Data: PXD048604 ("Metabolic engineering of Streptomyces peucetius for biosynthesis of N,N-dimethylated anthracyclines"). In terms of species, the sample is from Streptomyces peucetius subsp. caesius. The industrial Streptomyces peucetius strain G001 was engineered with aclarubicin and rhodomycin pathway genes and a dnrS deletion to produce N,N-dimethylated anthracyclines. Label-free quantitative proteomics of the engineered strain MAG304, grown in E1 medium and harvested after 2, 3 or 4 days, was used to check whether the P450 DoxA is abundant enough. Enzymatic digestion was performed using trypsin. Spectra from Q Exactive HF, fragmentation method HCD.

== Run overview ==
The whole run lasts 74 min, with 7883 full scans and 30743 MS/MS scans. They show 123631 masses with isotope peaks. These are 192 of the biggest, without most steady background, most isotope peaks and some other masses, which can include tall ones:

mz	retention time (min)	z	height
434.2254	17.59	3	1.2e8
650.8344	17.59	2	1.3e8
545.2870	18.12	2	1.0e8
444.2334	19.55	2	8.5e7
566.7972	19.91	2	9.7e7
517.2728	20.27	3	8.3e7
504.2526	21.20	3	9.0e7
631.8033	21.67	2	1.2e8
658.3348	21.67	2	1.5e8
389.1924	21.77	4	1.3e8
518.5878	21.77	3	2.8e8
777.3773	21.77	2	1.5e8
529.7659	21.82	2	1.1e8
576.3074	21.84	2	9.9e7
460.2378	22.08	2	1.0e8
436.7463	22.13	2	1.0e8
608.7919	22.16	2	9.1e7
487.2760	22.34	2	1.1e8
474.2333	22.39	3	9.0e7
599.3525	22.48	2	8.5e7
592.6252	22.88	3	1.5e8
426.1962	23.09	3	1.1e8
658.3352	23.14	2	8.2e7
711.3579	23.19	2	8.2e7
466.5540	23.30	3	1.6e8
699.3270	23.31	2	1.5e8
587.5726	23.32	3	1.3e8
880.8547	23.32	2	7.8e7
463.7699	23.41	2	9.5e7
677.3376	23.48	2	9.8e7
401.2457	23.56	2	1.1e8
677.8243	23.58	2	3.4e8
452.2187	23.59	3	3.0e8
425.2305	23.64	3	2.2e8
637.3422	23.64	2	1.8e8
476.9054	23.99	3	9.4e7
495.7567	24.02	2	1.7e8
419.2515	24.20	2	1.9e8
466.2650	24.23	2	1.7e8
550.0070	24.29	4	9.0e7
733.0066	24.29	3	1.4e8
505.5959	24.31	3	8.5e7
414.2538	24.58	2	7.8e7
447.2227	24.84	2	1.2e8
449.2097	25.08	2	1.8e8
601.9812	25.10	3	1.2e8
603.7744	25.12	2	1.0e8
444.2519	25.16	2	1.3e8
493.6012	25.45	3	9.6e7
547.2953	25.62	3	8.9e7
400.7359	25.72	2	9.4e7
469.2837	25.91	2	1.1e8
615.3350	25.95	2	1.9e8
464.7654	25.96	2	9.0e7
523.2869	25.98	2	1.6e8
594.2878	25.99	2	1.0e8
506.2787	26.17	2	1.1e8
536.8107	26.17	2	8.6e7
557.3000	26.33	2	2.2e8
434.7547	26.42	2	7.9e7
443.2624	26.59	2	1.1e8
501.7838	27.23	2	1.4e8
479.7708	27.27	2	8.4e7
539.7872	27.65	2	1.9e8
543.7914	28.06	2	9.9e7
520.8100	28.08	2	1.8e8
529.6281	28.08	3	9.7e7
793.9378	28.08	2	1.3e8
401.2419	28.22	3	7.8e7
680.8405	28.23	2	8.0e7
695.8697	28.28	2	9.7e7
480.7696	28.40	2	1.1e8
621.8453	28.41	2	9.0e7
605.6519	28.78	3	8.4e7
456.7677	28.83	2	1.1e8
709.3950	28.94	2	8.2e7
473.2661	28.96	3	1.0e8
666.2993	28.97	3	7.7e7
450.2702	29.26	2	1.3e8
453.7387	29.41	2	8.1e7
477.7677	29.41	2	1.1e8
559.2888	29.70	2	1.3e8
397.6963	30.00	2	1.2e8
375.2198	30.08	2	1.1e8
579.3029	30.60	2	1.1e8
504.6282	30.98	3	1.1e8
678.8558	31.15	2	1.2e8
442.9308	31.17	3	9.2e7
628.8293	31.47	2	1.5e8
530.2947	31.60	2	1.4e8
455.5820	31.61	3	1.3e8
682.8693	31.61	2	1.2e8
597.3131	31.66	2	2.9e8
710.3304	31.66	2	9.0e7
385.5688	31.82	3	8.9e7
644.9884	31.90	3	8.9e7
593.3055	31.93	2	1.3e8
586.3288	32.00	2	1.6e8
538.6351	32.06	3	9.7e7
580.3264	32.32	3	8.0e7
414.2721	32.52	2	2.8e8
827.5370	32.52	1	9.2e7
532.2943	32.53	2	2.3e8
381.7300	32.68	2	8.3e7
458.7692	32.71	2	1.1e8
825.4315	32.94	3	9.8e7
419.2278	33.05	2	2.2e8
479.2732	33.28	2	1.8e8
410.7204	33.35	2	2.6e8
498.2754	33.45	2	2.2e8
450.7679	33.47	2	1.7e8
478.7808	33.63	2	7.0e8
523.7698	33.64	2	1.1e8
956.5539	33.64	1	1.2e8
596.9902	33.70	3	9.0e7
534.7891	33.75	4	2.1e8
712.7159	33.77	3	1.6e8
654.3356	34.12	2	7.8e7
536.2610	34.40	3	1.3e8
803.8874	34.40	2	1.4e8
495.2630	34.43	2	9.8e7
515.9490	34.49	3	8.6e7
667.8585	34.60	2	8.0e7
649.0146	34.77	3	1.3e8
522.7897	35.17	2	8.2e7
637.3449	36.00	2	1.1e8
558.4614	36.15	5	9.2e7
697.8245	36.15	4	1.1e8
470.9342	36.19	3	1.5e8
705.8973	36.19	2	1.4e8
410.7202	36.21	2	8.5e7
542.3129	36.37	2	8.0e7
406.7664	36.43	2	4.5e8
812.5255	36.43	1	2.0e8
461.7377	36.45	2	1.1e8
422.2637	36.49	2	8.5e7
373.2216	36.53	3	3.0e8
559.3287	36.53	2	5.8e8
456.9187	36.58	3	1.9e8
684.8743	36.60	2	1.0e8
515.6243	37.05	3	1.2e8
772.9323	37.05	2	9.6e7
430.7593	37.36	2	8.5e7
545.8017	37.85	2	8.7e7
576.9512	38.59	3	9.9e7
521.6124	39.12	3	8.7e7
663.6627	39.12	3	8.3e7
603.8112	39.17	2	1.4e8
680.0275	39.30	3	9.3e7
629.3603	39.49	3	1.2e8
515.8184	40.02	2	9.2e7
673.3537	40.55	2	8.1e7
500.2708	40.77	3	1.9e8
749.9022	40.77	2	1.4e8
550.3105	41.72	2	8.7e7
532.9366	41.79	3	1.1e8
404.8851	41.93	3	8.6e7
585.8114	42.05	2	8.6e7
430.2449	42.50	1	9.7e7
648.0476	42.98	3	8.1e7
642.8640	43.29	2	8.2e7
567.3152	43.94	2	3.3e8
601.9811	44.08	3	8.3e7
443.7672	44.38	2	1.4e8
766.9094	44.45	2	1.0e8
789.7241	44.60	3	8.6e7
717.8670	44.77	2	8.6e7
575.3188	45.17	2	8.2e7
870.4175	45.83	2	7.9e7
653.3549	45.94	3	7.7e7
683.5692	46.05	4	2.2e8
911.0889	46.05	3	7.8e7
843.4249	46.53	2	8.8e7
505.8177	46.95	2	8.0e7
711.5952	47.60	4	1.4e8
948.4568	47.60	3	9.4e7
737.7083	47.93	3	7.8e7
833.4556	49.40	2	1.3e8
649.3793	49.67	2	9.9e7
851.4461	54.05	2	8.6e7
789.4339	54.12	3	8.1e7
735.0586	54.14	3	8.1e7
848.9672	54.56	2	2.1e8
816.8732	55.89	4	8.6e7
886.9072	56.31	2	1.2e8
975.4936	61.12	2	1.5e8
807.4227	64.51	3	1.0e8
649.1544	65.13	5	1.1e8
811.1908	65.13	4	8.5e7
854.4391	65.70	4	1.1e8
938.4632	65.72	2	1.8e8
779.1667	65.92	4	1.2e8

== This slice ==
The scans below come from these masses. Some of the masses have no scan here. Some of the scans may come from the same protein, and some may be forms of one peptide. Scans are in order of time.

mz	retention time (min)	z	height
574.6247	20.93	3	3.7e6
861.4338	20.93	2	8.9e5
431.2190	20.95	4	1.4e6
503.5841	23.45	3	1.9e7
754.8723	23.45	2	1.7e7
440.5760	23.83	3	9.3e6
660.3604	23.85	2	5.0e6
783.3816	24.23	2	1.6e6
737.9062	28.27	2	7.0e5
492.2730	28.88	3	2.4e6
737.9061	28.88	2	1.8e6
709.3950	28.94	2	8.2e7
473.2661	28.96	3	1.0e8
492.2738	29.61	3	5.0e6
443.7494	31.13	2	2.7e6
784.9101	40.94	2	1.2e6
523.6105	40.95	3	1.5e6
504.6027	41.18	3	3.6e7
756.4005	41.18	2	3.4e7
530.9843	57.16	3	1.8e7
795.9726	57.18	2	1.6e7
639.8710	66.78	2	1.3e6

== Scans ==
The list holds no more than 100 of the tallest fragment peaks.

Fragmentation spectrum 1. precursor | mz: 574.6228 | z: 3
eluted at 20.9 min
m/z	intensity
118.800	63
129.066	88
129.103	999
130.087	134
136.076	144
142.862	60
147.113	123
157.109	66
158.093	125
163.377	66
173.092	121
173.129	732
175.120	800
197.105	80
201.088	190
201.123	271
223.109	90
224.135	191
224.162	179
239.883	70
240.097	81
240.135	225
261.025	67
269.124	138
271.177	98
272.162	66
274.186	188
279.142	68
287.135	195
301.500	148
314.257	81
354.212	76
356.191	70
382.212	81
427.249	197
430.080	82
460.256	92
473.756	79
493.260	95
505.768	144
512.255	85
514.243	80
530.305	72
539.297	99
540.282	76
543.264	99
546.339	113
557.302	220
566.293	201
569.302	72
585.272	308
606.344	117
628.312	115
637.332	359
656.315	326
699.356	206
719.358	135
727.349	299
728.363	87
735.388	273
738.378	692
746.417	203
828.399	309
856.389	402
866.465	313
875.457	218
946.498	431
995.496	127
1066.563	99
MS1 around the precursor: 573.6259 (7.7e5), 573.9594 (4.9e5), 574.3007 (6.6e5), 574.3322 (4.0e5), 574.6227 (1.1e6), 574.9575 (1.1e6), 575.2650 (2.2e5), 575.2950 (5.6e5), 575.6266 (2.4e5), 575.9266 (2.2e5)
Suggested sequence: GRDGGAAAAEKTAYVER (0.99)
From: Small ribosomal subunit protein uS5 (rpsE, A0ABY6IA55)
Ion assignments: 136.076 immonium Y, 157.109 y1-H2O+, 158.093 y1-NH3+, 175.120 y1+, 197.105 b2-NH3+, 287.135 y2-NH3+, 514.243 b6+, 543.264 b12++, 566.293 y4+, 569.302 y10++, 585.272 b7+, 637.332 y5+, 656.315 b8+, 699.356 a9+, 727.349 b9+, 738.378 y6+, 828.399 a10+, 856.389 b10+, 866.465 y7+, 995.496 y8+, 1066.563 y9+

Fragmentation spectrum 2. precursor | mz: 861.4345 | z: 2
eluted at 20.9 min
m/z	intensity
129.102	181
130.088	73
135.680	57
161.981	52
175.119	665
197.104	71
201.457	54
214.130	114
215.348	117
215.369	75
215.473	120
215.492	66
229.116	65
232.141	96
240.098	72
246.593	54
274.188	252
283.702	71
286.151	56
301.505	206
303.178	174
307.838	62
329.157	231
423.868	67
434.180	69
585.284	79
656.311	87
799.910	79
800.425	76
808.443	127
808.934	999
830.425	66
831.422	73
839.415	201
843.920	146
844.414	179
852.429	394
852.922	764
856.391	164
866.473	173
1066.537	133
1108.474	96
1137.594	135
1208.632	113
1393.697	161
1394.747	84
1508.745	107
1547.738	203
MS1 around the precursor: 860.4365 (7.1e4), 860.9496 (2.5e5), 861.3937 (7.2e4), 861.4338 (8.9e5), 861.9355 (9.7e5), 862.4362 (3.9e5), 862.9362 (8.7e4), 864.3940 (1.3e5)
The same neutral mass as scan 1, at another charge and at about the same time. Shared peaks include that scan's b7+, b8+, b10+, y1+ and y7+.
Suggested sequence: GRDGGAAAAEKTAYVER (0.90)
From: Small ribosomal subunit protein uS5 (rpsE, A0ABY6IA55)
Ion assignments: 175.119 y1+, 197.104 b2-NH3+, 214.130 b2+, 229.116 int. VE, 286.151 y2-H2O+, 329.157 b3+, 585.284 b7+, 656.311 b8+, 852.429 prec-H2O++, 852.922 prec-NH3++, 856.391 b10+, 866.473 y7+, 1066.537 y9+, 1137.594 y10+, 1208.632 y11+, 1393.697 y14+, 1508.745 y15+, 1547.738 b16+

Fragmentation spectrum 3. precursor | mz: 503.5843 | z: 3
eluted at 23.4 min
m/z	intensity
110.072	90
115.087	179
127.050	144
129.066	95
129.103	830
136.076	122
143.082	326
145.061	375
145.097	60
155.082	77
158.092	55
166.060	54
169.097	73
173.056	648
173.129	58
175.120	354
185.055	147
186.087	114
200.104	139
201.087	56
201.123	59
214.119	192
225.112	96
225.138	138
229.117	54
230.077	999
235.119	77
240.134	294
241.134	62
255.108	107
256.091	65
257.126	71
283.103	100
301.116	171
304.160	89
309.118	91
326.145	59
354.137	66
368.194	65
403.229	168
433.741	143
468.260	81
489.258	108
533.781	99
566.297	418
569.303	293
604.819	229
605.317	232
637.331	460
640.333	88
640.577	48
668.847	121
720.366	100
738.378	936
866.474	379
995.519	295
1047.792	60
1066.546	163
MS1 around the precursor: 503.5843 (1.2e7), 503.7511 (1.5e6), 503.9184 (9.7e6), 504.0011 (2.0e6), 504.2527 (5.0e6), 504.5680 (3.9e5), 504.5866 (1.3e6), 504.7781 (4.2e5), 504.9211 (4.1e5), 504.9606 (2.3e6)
Relative to scan 1, this peptide measures about 213.12 Da lighter. Recurring here: scan 1's y1+, y4+, y5+, y6+, y7+, y9+ and y10++.
Suggested sequence: DGGAAAAEKTAYVER (0.99)
From: Small ribosomal subunit protein uS5 (rpsE, A0ABY6IA55)
Ion assignments: 115.087 int. AA-CO, 129.066 int. GA, 136.076 immonium Y, 143.082 int. AA, 145.061 a2+, 158.092 y1-NH3+, 173.056 b2+, 175.120 y1+, 186.087 int. GGA, 200.104 int. GAA, 201.087 int. AE, 201.123 int. VE-CO, 214.119 int. AAA, 229.117 int. VE, 230.077 b3+, 257.126 int. GGAA, 283.103 b4-H2O+, 301.116 b4+, 304.160 y2+, 354.137 b5-H2O+, 403.229 y3+, 433.741 y7++, 489.258 y8-H2O++, 533.781 y9++, 566.297 y4+, 569.303 y10++, 604.819 y11++, 605.317 y11++ isotope, 637.331 y5+, 640.333 y12++, 668.847 y13++, 720.366 y6-H2O+, 738.378 y6+, 866.474 y7+, 995.519 y8+, 1066.546 y9+

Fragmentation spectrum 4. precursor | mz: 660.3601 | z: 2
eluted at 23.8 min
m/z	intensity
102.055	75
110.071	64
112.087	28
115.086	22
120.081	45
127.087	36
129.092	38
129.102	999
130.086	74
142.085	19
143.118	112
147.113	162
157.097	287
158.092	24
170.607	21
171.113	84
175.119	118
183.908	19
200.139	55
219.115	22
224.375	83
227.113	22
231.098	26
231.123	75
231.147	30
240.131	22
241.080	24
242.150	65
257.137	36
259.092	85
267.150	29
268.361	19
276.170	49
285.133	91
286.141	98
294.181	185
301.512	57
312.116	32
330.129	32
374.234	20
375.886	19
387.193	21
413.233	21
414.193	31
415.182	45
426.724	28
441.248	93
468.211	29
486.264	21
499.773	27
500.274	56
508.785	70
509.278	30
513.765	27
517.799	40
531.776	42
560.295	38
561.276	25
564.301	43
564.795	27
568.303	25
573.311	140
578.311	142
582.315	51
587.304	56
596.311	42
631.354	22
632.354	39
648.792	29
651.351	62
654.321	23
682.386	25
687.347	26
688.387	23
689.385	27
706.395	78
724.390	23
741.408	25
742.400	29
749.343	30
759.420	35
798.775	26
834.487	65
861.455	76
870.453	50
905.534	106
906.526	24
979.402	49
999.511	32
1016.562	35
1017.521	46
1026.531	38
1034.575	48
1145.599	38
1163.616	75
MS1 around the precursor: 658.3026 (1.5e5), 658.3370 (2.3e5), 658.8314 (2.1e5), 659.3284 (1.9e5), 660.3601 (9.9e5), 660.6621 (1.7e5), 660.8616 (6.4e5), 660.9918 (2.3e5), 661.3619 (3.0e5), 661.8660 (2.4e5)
Suggested sequence: GVEEAKKHFFK (0.99)
From: Small ribosomal subunit protein uS5 (rpsE, A0ABY6IA55)
Ion assignments: 102.055 immonium E, 110.071 immonium H, 120.081 immonium F, 129.102 a2+, 130.086 y1-NH3+, 147.113 y1+, 157.097 b2+, 200.139 int. AK, 231.098 int. EE-CO, 241.080 int. EE-H2O, 257.137 int. HF-CO, 259.092 int. EE, 276.170 y2-H2O+, 285.133 int. HF, 286.141 b3+, 294.181 y2+, 312.116 int. EEA-H2O, 330.129 int. EEA, 415.182 b4+, 441.248 y3+, 468.211 b5-H2O+, 508.785 y8-H2O++, 509.278 y8-NH3++, 513.765 b9++, 517.799 y8++, 560.295 y4-H2O+, 561.276 y4-NH3+, 573.311 y9-H2O++, 578.311 y4+, 582.315 y9++, 587.304 b10++, 596.311 b6-H2O+, 651.351 prec-H2O++, 689.385 y5-NH3+, 706.395 y5+, 724.390 b7-H2O+, 742.400 b7+, 834.487 y6+, 861.455 b8-H2O+, 905.534 y7+, 1016.562 y8-H2O+, 1026.531 b9+, 1034.575 y8+, 1145.599 y9-H2O+, 1163.616 y9+

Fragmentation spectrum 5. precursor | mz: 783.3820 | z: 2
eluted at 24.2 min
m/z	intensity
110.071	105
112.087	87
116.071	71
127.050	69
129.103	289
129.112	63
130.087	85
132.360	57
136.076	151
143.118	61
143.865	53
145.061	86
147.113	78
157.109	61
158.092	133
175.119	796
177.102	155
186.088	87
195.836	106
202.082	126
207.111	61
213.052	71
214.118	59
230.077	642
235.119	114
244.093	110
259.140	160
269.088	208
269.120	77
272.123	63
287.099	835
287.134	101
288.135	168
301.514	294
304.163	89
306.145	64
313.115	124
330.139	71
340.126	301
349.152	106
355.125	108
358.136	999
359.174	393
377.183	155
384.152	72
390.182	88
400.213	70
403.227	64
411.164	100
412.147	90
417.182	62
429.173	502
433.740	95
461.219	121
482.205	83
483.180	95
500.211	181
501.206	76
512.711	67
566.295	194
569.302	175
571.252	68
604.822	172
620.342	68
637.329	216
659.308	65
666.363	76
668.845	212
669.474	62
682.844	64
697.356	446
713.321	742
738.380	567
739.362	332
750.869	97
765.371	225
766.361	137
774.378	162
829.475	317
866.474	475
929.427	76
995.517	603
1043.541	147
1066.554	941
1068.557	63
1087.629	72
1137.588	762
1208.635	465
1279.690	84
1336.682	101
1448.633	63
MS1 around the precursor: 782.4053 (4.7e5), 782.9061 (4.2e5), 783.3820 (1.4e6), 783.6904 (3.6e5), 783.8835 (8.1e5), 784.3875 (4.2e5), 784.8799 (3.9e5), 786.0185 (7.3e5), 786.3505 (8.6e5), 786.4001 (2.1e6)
Against scan 3, the neutral mass is about 57.02 Da heavier. The peaks in common include scan 3's y6+, y7+, y7++, y8+, y9+, y10++, y11++ and y13++. Moved by the same mass: scan 3's b2+ to 230.077, b3+ to 287.099, b4+ to 358.136.
Suggested sequence: (+57.02)-DGGAAAAEKTAYVER (0.70); or D(+57.02)GGAAAAEKTAYVER (0.20)
The peaks do not settle the modification site.
From: Small ribosomal subunit protein uS5 (rpsE, A0ABY6IA55)
Ion assignments (best match): 112.087 immonium R-NH3, 129.112 immonium R, 136.076 immonium Y, 145.061 a1+, 157.109 y1-H2O+, 158.092 y1-NH3+, 175.119 y1+, 186.088 int. GGA, 202.082 a2+, 214.118 int. AAA, 230.077 b2+, 269.088 b3-H2O+, 272.123 int. AAE, 287.099 b3+, 287.134 y2-NH3+, 304.163 y2+, 330.139 a4+, 340.126 b4-H2O+, 358.136 b4+, 403.227 y3+, 411.164 b5-H2O+, 429.173 b5+, 433.740 y7++, 482.205 b6-H2O+, 500.211 b6+, 566.295 y4+, 569.302 y10++, 571.252 b7+, 604.822 y11++, 637.329 y5+, 668.845 y13++, 697.356 y14++, 738.380 y6+, 774.378 prec-H2O++, 866.474 y7+, 929.427 b10+, 995.517 y8+, 1066.554 y9+, 1137.588 y10+, 1208.635 y11+, 1336.682 y13+

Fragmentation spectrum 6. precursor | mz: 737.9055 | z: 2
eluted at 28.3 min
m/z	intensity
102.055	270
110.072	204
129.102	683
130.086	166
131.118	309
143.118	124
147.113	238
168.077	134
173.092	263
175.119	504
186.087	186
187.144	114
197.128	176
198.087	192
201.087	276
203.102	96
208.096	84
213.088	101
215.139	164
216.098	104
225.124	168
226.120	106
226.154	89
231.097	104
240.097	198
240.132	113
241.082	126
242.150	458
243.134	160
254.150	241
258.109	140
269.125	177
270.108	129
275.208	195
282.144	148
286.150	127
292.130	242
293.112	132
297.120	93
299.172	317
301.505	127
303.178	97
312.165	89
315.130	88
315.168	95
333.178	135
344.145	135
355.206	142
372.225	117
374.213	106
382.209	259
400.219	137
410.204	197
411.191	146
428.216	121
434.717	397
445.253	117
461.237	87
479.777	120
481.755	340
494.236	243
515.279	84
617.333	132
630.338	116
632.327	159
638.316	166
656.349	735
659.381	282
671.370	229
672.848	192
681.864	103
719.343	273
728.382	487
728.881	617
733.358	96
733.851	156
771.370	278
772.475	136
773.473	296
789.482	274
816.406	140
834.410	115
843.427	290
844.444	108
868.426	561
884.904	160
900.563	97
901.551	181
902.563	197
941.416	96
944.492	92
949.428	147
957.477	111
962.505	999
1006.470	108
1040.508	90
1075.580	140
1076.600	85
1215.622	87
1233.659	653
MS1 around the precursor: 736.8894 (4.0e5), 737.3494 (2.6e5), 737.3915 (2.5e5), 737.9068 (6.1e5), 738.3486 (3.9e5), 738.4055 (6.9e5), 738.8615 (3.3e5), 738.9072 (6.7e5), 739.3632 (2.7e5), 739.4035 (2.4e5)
Suggested sequence: IQGTIPH(+57.02)PIQGEK (0.65)
From: Small ribosomal subunit protein uS5 (rpsE, A0ABY6IA55), if the peptide is right
Ion assignments: 102.055 immonium E, 110.072 immonium H, 129.102 y1-H2O+, 130.086 y1-NH3+, 147.113 y1+, 225.124 b2-NH3+, 242.150 b2+, 282.144 b3-NH3+, 297.120 int. QGE-H2O, 299.172 b3+, 315.130 int. QGE, 315.168 y3-H2O+, 333.178 y3+, 372.225 a4+, 382.209 b4-H2O+, 400.219 b4+, 428.216 int. IQGE, 461.237 y4+, 481.755 y8++, 617.333 y11++, 630.338 int. PH(+57.02)PIQ, 671.370 y6+, 672.848 y12-NH3++, 944.492 y8-H2O+, 962.505 y8+, 1075.580 y9+, 1233.659 y11+

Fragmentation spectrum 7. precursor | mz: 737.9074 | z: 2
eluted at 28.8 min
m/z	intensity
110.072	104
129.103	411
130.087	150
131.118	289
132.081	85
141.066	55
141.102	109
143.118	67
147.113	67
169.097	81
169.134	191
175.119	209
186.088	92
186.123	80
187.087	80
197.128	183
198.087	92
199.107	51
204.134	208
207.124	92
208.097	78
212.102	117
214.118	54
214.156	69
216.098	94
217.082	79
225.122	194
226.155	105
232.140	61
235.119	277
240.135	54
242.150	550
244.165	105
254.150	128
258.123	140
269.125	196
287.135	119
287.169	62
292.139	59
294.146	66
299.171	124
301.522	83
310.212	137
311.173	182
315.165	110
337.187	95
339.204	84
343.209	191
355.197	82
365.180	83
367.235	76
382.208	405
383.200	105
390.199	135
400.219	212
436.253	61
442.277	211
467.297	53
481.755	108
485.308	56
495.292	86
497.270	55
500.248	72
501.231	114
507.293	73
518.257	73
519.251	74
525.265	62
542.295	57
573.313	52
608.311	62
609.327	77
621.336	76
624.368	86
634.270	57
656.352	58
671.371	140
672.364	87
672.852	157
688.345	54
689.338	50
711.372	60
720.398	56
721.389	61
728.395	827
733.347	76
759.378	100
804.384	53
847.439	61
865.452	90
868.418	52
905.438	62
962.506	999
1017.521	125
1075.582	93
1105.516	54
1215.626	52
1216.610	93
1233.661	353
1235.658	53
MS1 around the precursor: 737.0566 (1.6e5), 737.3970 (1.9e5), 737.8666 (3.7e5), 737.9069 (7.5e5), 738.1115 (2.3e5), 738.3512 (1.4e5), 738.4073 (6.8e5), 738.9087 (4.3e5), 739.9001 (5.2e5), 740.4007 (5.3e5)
Suggested sequence: IQGTIPHPIQGE(+57.02)K (0.75)
From: Small ribosomal subunit protein uS5 (rpsE, A0ABY6IA55), if the peptide is right
Ion assignments: 110.072 immonium H, 129.103 y1-H2O+, 130.087 y1-NH3+, 147.113 y1+, 186.088 int. QG, 207.124 int. PH-CO, 214.156 a2+, 225.122 b2-NH3+, 235.119 int. PH, 242.150 b2+, 269.125 int. QGT-H2O, 287.135 int. QGT, 299.171 b3+, 315.165 y2-H2O+, 339.204 int. PIQ, 382.208 b4-H2O+, 390.199 y3+, 400.219 b4+, 481.755 y8++, 495.292 b5-H2O+, 500.248 y4-H2O+, 501.231 y4-NH3+, 518.257 y4+, 573.313 int. PHPIQ, 672.852 y12-NH3++, 711.372 y6-NH3+, 728.395 y6+, 847.439 y7-H2O+, 865.452 y7+, 962.506 y8+, 1075.582 y9+, 1233.661 y11+

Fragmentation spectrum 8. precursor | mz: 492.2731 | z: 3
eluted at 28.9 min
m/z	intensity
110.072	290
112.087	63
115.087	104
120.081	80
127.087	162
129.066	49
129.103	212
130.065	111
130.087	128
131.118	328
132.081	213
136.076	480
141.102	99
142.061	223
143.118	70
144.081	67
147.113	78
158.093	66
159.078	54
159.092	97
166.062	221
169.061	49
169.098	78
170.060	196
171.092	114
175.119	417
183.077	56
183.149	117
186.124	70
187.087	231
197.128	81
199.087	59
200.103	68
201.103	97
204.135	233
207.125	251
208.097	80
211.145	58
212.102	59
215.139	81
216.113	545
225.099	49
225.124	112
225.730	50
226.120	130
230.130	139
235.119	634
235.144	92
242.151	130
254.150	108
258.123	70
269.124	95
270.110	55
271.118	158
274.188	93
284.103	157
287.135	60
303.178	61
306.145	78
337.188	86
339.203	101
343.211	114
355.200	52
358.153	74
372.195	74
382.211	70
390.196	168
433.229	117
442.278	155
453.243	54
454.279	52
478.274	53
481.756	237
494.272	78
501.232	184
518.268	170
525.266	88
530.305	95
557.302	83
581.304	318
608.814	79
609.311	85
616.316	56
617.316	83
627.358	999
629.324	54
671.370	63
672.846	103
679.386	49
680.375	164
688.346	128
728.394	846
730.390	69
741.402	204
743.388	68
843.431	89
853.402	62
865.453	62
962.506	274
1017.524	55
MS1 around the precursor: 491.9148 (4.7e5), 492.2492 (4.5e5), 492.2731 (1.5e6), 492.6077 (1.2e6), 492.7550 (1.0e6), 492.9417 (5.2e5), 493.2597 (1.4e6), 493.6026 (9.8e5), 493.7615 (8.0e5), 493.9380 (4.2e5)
Suggested sequence: IQGTIPHPIQGE(+57.02)K (0.65)
From: Small ribosomal subunit protein uS5 (rpsE, A0ABY6IA55), if the peptide is right
Ion assignments: 110.072 immonium H, 129.103 y1-H2O+, 130.087 y1-NH3+, 147.113 y1+, 187.087 y3-NH3++, 225.124 b2-NH3+, 242.151 b2+, 269.124 int. QGT-H2O, 287.135 int. QGT, 339.203 int. PIQ, 382.211 b4-H2O+, 390.196 y3+, 433.229 y7++, 481.756 y8++, 501.232 y4-NH3+, 608.814 y11-NH3++, 609.311 y11-NH3++ isotope, 672.846 y12-NH3++, 728.394 y6+, 730.390 b7-NH3+, 865.453 y7+, 962.506 y8+

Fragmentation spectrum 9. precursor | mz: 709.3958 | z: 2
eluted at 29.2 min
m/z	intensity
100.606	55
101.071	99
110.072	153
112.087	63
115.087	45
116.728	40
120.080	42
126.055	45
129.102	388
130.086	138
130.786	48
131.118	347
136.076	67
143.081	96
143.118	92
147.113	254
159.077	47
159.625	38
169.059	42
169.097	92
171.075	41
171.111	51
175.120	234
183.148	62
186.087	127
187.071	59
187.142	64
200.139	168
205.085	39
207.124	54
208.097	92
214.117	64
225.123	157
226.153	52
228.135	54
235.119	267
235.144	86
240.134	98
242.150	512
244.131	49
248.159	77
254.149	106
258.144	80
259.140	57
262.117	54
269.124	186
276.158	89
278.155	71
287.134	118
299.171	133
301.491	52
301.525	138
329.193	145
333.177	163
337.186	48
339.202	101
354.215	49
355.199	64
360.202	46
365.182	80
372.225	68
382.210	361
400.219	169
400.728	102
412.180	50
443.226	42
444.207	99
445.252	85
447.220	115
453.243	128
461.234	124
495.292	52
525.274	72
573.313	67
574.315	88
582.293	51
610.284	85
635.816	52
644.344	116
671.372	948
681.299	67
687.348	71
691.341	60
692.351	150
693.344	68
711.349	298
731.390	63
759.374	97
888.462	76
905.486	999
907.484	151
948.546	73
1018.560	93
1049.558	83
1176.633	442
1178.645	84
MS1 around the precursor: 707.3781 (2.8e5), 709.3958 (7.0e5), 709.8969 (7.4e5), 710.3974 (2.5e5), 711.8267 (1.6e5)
Suggested sequence: IQGTIPHPIQGEK (0.99)
From: Small ribosomal subunit protein uS5 (rpsE, A0ABY6IA55)
Ion assignments: 101.071 immonium Q, 110.072 immonium H, 129.102 y1-H2O+, 130.086 y1-NH3+, 147.113 y1+, 159.077 int. GT, 169.059 int. GE-H2O, 186.087 int. QG, 187.071 int. GE, 207.124 int. PH-CO, 225.123 b2-NH3+, 235.119 int. PH, 242.150 b2+, 258.144 y2-H2O+, 269.124 int. QGT-H2O, 276.158 y2+, 287.134 int. QGT, 299.171 b3+, 333.177 y3+, 339.202 int. PIQ, 372.225 a4+, 382.210 b4-H2O+, 400.219 b4+, 443.226 y4-H2O+, 444.207 y4-NH3+, 445.252 int. IPHP, 453.243 y8++, 461.234 y4+, 495.292 b5-H2O+, 573.313 int. PHPIQ, 574.315 y5+, 644.344 y12-NH3++, 671.372 y6+, 888.462 y8-NH3+, 905.486 y8+, 1018.560 y9+, 1176.633 y11+

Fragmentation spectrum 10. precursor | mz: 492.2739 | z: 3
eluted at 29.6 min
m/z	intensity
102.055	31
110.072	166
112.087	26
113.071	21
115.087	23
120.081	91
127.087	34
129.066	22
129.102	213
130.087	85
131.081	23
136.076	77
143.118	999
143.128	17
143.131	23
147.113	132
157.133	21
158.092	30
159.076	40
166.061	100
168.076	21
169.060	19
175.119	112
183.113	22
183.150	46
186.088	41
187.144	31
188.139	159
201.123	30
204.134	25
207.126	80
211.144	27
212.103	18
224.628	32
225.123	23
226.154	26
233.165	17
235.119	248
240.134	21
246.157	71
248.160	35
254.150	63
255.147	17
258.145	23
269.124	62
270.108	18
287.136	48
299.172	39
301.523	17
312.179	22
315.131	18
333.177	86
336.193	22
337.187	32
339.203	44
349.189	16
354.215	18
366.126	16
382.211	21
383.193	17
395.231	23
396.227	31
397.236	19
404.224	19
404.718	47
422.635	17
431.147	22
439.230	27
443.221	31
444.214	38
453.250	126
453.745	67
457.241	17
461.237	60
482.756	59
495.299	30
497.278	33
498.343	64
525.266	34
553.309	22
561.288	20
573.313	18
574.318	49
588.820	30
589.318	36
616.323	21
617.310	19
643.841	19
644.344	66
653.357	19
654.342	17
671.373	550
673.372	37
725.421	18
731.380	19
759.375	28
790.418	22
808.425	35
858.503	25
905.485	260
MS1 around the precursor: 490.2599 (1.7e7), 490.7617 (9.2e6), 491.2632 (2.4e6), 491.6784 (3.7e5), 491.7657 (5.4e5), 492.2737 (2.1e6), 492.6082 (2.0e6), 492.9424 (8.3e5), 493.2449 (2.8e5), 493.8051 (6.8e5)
Against scan 9, this peptide measures about 57.02 Da heavier. Shared peaks include that scan's y1+, y3+, y4+, y5+, y6+, y8+ and y8++. Shifted by that mass: that scan's b2+ to 299.172, b4+ to 457.241.
Suggested sequence: (+57.02)-IQGTIPHPIQGEK (0.70)
From: Small ribosomal subunit protein uS5 (rpsE, A0ABY6IA55), if the peptide is right
Ion assignments: 102.055 immonium E, 110.072 immonium H, 129.102 y1-H2O+, 130.087 y1-NH3+, 131.081 int. GT-CO, 143.118 a1+, 147.113 y1+, 158.092 int. QG-CO, 159.076 int. GT, 183.150 int. IP-CO, 186.088 int. QG, 207.126 int. PH-CO, 211.144 int. IP, 235.119 int. PH, 258.145 y2-H2O+, 269.124 int. QGT-H2O, 287.136 int. QGT, 299.172 b2+, 315.131 int. QGE, 333.177 y3+, 336.193 y6++, 339.203 int. PIQ, 396.227 int. PIQG, 404.718 y7++, 439.230 b4-H2O+, 443.221 y4-H2O+, 444.214 y4-NH3+, 453.250 y8++, 457.241 b4+, 461.237 y4+, 525.266 int. PIQGE, 573.313 int. PHPIQ, 574.318 y5+, 588.820 y11++, 589.318 y11++ isotope, 643.841 y12-H2O++, 644.344 y12-NH3++, 653.357 y6-H2O+, 654.342 y6-NH3+, 671.373 y6+, 790.418 y7-H2O+, 808.425 y7+, 905.485 y8+

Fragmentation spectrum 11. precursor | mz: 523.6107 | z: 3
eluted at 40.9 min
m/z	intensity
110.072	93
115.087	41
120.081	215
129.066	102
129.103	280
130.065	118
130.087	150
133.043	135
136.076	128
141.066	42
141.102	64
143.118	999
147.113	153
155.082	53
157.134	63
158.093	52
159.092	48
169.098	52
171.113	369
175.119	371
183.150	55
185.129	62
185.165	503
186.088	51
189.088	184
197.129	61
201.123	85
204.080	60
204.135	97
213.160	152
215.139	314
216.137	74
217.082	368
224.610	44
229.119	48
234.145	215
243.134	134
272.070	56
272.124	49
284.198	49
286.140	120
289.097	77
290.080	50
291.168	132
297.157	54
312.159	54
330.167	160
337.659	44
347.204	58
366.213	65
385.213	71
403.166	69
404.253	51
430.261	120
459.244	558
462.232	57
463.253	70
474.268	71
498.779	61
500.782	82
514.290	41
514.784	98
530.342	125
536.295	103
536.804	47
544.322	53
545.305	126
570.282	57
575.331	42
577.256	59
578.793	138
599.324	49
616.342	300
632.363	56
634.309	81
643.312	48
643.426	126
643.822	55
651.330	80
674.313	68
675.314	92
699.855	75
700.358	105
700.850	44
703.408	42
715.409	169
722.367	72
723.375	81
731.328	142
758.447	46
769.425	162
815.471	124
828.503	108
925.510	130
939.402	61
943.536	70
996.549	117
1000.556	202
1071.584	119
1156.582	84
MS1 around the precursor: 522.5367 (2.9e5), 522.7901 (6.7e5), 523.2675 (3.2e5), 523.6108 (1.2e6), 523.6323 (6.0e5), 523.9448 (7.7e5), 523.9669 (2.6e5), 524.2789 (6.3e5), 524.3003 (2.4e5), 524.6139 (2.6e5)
Suggested sequence: AVLEC(+57.02)AGVHD(+57.02)ILSK (0.35); or AVLEC(+57.02)AGVH(+57.02)DILSK (0.30)
The peaks do not settle the modification site.
From: Small ribosomal subunit protein uS5 (rpsE, A0ABY6IA55), if the peptide is right
Ion assignments (best match): 110.072 immonium H, 129.103 y1-H2O+, 130.087 y1-NH3+, 133.043 immonium C(cam), 143.118 a2+, 147.113 y1+, 171.113 b2+, 216.137 y2-H2O+, 234.145 y2+, 284.198 b3+, 289.097 int. C(+57.02)AG, 385.213 y6++, 403.166 int. LEC(+57.02), 463.253 y8++, 498.779 y9++, 570.282 y10-NH3++, 578.793 y10++, 632.363 y5+, 634.309 y11-H2O++, 643.312 y11++, 699.855 y12++, 700.358 y12++ isotope, 769.425 y6+, 925.510 y8+, 996.549 y9+, 1156.582 y10+

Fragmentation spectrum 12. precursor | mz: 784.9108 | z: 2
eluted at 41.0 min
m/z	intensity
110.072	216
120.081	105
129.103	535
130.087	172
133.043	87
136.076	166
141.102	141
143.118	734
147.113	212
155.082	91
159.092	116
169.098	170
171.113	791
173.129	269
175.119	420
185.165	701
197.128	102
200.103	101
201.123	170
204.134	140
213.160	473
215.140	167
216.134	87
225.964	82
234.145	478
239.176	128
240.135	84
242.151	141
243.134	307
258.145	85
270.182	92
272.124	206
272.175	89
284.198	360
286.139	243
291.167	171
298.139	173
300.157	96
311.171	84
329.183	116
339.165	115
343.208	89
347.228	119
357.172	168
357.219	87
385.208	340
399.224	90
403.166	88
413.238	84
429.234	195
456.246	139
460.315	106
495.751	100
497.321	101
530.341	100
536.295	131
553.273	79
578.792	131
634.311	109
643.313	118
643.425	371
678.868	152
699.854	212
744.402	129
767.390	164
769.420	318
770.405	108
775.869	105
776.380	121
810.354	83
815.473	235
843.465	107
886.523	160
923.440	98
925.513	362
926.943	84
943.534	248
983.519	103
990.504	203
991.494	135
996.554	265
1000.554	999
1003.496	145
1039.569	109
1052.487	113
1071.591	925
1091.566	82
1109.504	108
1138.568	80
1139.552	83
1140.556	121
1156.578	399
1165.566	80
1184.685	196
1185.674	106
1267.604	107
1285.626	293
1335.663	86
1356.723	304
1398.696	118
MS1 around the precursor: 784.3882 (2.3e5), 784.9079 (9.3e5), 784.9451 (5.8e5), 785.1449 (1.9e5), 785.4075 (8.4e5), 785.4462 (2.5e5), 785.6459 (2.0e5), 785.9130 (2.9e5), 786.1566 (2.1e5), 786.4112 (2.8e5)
Suggested sequence: AVLEC(+57.02)AGVH(+57.02)DILSK (0.60); or AVLEC(+57.02)AGVHD(+57.02)ILSK (0.15)
The peaks do not settle the modification site.
From: Small ribosomal subunit protein uS5 (rpsE, A0ABY6IA55), if the peptide is right
Ion assignments (best match): 110.072 immonium H, 129.103 y1-H2O+, 130.087 y1-NH3+, 133.043 immonium C(cam), 143.118 a2+, 147.113 y1+, 171.113 b2+, 216.134 y2-H2O+, 234.145 y2+, 284.198 b3+, 347.228 y3+, 403.166 int. LEC(+57.02), 413.238 b4+, 429.234 int. DILS, 460.315 y4+, 578.792 y10++, 634.311 y11-H2O++, 643.313 y11++, 699.854 y12++, 769.420 y6+, 925.513 y8+, 996.554 y9+, 1109.504 b10+, 1138.568 y10-H2O+, 1139.552 y10-NH3+, 1156.578 y10+, 1267.604 y11-H2O+, 1285.626 y11+, 1335.663 b12+, 1398.696 y12+

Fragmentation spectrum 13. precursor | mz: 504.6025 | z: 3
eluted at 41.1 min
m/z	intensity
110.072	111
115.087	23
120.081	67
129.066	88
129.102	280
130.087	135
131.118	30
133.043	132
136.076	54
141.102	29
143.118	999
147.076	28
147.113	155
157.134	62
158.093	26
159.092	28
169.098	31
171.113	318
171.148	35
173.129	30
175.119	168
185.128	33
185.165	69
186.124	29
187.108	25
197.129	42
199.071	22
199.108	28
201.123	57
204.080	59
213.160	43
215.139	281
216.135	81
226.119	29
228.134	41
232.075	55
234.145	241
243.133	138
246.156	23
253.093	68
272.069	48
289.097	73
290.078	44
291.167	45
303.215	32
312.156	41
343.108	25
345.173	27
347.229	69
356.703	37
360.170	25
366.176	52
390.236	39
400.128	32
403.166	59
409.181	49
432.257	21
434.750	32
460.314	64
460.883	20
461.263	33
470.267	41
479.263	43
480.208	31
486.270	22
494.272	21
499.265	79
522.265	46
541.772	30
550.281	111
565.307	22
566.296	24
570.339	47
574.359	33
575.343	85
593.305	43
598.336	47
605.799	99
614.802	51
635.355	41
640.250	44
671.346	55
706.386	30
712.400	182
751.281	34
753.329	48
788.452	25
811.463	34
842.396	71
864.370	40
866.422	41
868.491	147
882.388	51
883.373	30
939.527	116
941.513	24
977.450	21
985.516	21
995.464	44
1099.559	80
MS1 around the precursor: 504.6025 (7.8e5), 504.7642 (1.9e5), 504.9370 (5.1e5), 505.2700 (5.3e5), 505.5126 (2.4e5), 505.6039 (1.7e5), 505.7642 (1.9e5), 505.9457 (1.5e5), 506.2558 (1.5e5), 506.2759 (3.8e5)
Suggested sequence: AVLEC(+57.02)AGVHDILSK (0.99)
From: Small ribosomal subunit protein uS5 (rpsE, A0ABY6IA55)
Ion assignments: 110.072 immonium H, 129.066 int. AG, 129.102 y1-H2O+, 130.087 y1-NH3+, 133.043 immonium C(cam), 143.118 a2+, 147.113 y1+, 171.113 b2+, 173.129 int. LS-CO, 185.165 int. VL-CO, 201.123 int. LS, 204.080 int. C(+57.02)A-CO, 213.160 int. VL, 215.139 int. LE-CO, 216.135 y2-H2O+, 228.134 int. AGV, 232.075 int. C(+57.02)A, 234.145 y2+, 243.133 int. LE, 253.093 int. HD, 289.097 int. C(+57.02)AG, 347.229 y3+, 356.703 y6++, 366.176 int. HDI, 403.166 int. LEC(+57.02), 409.181 int. GVHD, 434.750 y8++, 460.314 y4+, 461.263 y9-H2O++, 470.267 y9++, 479.263 int. HDIL, 541.772 y10-NH3++, 550.281 y10++, 575.343 y5+, 605.799 y11-H2O++, 614.802 y11++, 671.346 y12++, 712.400 y6+, 811.463 y7+, 868.491 y8+, 939.527 y9+, 1099.559 y10+

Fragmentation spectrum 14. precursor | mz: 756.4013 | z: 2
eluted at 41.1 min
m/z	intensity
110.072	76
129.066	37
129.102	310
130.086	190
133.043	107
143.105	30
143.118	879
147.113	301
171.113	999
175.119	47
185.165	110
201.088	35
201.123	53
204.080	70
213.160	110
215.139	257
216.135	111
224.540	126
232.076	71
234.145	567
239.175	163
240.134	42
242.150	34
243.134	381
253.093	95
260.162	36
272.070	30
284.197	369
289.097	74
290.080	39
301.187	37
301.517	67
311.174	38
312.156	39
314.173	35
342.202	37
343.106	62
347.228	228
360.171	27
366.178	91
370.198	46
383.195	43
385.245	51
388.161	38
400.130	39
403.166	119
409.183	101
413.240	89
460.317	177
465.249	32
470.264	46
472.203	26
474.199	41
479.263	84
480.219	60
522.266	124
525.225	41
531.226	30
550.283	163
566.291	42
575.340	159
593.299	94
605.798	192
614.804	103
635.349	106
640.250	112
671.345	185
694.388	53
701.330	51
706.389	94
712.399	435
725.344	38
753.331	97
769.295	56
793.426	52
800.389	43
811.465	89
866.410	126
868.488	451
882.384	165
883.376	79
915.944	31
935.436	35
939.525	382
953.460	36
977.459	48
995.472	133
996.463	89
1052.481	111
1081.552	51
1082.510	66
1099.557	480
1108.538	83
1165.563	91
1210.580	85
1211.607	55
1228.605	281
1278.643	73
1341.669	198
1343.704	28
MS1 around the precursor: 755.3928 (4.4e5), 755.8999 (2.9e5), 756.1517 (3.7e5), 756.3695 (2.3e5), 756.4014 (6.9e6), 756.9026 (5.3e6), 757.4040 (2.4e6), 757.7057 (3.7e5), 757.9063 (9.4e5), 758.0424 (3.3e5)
Same neutral mass as scan 13, at another charge and at about the same time. Shared peaks include scan 13's y7+, y8+, y9+, y9++, y10+, y10++, y11++ and y12++.
Suggested sequence: AVLEC(+57.02)AGVHDILSK (0.99)
From: Small ribosomal subunit protein uS5 (rpsE, A0ABY6IA55)
Ion assignments: 110.072 immonium H, 129.066 int. AG, 129.102 y1-H2O+, 130.086 y1-NH3+, 133.043 immonium C(cam), 143.118 a2+, 147.113 y1+, 171.113 b2+, 185.165 int. VL-CO, 201.123 int. LS, 204.080 int. C(+57.02)A-CO, 213.160 int. VL, 215.139 int. LE-CO, 216.135 y2-H2O+, 232.076 int. C(+57.02)A, 234.145 y2+, 243.134 int. LE, 253.093 int. HD, 272.070 int. EC(+57.02)-H2O, 284.197 b3+, 289.097 int. C(+57.02)AG, 290.080 int. EC(+57.02), 342.202 int. VLE, 347.228 y3+, 366.178 int. HDI, 385.245 a4+, 403.166 int. LEC(+57.02), 409.183 int. GVHD, 413.240 b4+, 460.317 y4+, 465.249 int. VHDI, 470.264 y9++, 474.199 int. LEC(+57.02)A, 479.263 int. HDIL, 550.283 y10++, 575.340 y5+, 605.798 y11-H2O++, 614.804 y11++, 671.345 y12++, 694.388 y6-H2O+, 701.330 b7+, 712.399 y6+, 800.389 b8+, 811.465 y7+, 868.488 y8+, 939.525 y9+, 1052.481 b10+, 1081.552 y10-H2O+, 1099.557 y10+, 1165.563 b11+, 1210.580 y11-H2O+, 1228.605 y11+, 1278.643 b12+, 1341.669 y12+

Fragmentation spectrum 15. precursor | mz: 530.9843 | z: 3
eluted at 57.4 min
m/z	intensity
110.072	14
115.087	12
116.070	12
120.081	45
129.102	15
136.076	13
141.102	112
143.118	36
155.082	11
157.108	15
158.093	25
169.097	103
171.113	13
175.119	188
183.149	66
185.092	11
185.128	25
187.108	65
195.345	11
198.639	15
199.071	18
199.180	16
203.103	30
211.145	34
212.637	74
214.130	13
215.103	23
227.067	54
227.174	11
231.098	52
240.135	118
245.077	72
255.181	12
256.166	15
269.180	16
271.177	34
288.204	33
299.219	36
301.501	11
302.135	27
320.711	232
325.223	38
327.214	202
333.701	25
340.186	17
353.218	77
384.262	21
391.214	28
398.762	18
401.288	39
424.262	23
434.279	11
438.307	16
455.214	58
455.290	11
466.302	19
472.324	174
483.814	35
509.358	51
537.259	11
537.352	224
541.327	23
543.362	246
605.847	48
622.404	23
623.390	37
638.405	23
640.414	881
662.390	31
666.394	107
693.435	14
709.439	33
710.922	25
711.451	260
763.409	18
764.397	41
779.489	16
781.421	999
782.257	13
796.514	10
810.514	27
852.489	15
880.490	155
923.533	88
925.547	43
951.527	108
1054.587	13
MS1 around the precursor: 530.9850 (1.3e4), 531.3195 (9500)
Suggested sequence: RGLPLEDVAPAALLR (0.99)
From: Small ribosomal subunit protein uS5 (rpsE, A0ABY6IA55)
Ion assignments: 141.102 int. AP-CO, 143.118 int. GL-CO, 157.108 y1-H2O+, 158.093 y1-NH3+, 169.097 int. AP, 171.113 int. GL, 175.119 y1+, 183.149 int. LP-CO, 185.128 int. AL, 187.108 int. DV-CO, 199.180 int. LL-CO, 211.145 int. LP, 212.637 b4++, 214.130 b2+, 215.103 int. DV, 227.067 int. ED-H2O, 227.174 int. LL, 240.135 int. APA, 245.077 int. ED, 256.166 int. AAL, 269.180 b5++, 271.177 y2-NH3+, 288.204 y2+, 299.219 a3+, 320.711 y6++, 327.214 b3+, 333.701 b6++, 340.186 int. PLE, 353.218 int. PAAL, 384.262 y3-NH3+, 391.214 b7++, 401.288 y3+, 455.214 int. PLED, 466.302 int. PAALL, 472.324 y4+, 509.358 a5+, 537.352 b5+, 543.362 y5+, 623.390 y6-NH3+, 640.414 y6+, 666.394 b6+, 711.451 y7+, 763.409 b7-H2O+, 764.397 b7-NH3+, 781.421 b7+, 810.514 y8+, 852.489 a8+, 880.490 b8+, 923.533 a9+, 925.547 y9+, 951.527 b9+, 1054.587 y10+

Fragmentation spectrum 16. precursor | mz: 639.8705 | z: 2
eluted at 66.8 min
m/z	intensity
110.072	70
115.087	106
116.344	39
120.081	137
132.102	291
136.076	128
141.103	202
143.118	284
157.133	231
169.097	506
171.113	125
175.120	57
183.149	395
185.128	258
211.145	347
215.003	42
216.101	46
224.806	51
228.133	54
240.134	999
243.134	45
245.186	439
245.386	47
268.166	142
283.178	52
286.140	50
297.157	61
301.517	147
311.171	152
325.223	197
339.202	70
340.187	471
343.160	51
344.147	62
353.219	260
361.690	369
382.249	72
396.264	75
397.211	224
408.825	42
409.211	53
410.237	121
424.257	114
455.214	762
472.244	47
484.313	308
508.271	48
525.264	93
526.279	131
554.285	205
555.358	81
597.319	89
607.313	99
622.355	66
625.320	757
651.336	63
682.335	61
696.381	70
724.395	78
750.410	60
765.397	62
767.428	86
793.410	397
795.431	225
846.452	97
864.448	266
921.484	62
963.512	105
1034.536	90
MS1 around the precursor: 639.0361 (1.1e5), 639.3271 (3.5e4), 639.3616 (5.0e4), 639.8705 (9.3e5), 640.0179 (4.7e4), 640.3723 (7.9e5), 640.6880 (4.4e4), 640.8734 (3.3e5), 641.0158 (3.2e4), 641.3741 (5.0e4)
Suggested sequence: GLPLEDVAPAALL (0.99)
From: Small ribosomal subunit protein uS5 (rpsE, A0ABY6IA55)
Ion assignments: 132.102 y1+, 143.118 a2+, 171.113 b2+, 240.134 int. APA, 245.186 y2+, 268.166 b3+, 286.140 int. DVA, 311.171 int. APAA, 339.202 int. VAPA, 340.187 int. PLE, 344.147 int. EDV, 353.219 int. PAAL, 455.214 int. PLED, 484.313 y5+, 554.285 int. PLEDV, 555.358 y6+, 607.313 b6-H2O+, 625.320 b6+, 724.395 b7+, 767.428 a8+, 795.431 b8+, 963.512 b10+

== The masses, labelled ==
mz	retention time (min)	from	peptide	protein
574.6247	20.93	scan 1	GRDGGAAAAEKTAYVER	rpsE
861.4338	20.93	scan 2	GRDGGAAAAEKTAYVER	rpsE
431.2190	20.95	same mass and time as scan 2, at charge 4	GRDGGAAAAEKTAYVER	rpsE
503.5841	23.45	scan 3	DGGAAAAEKTAYVER	rpsE
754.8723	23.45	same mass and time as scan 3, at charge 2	DGGAAAAEKTAYVER	rpsE
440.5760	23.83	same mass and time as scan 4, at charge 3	GVEEAKKHFFK	rpsE
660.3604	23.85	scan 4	GVEEAKKHFFK	rpsE
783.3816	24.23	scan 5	(+57.02)-DGGAAAAEKTAYVER (site uncertain)	rpsE
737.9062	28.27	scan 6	IQGTIPH(+57.02)PIQGEK (uncertain)	rpsE, if the peptide is right
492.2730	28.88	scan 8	IQGTIPHPIQGE(+57.02)K (uncertain)	rpsE, if the peptide is right
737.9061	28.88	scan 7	IQGTIPHPIQGE(+57.02)K (uncertain)	rpsE, if the peptide is right
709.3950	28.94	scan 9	IQGTIPHPIQGEK	rpsE
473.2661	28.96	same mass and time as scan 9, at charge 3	IQGTIPHPIQGEK	rpsE
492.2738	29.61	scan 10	(+57.02)-IQGTIPHPIQGEK (uncertain)	rpsE, if the peptide is right
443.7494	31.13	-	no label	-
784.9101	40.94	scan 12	AVLEC(+57.02)AGVH(+57.02)DILSK (uncertain)	rpsE, if the peptide is right
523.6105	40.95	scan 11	AVLEC(+57.02)AGVHD(+57.02)ILSK (only a guess)	rpsE, if the peptide is right
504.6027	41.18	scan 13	AVLEC(+57.02)AGVHDILSK	rpsE
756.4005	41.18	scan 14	AVLEC(+57.02)AGVHDILSK	rpsE
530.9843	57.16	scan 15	RGLPLEDVAPAALLR	rpsE
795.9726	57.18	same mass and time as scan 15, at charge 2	RGLPLEDVAPAALLR	rpsE
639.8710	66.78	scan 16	GLPLEDVAPAALL	rpsE

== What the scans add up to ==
- Scans 1, 2, 3, 4, 5, 9, 13, 14, 15 and 16: 7 peptides of Small ribosomal subunit protein uS5 (rpsE, A0ABY6IA55). These scans cover residues 21-37, 86-96, 100-112, 136-149 and 180-194 of its 201 residues. Scans 6, 7, 8, 10, 11 and 12 may belong here too.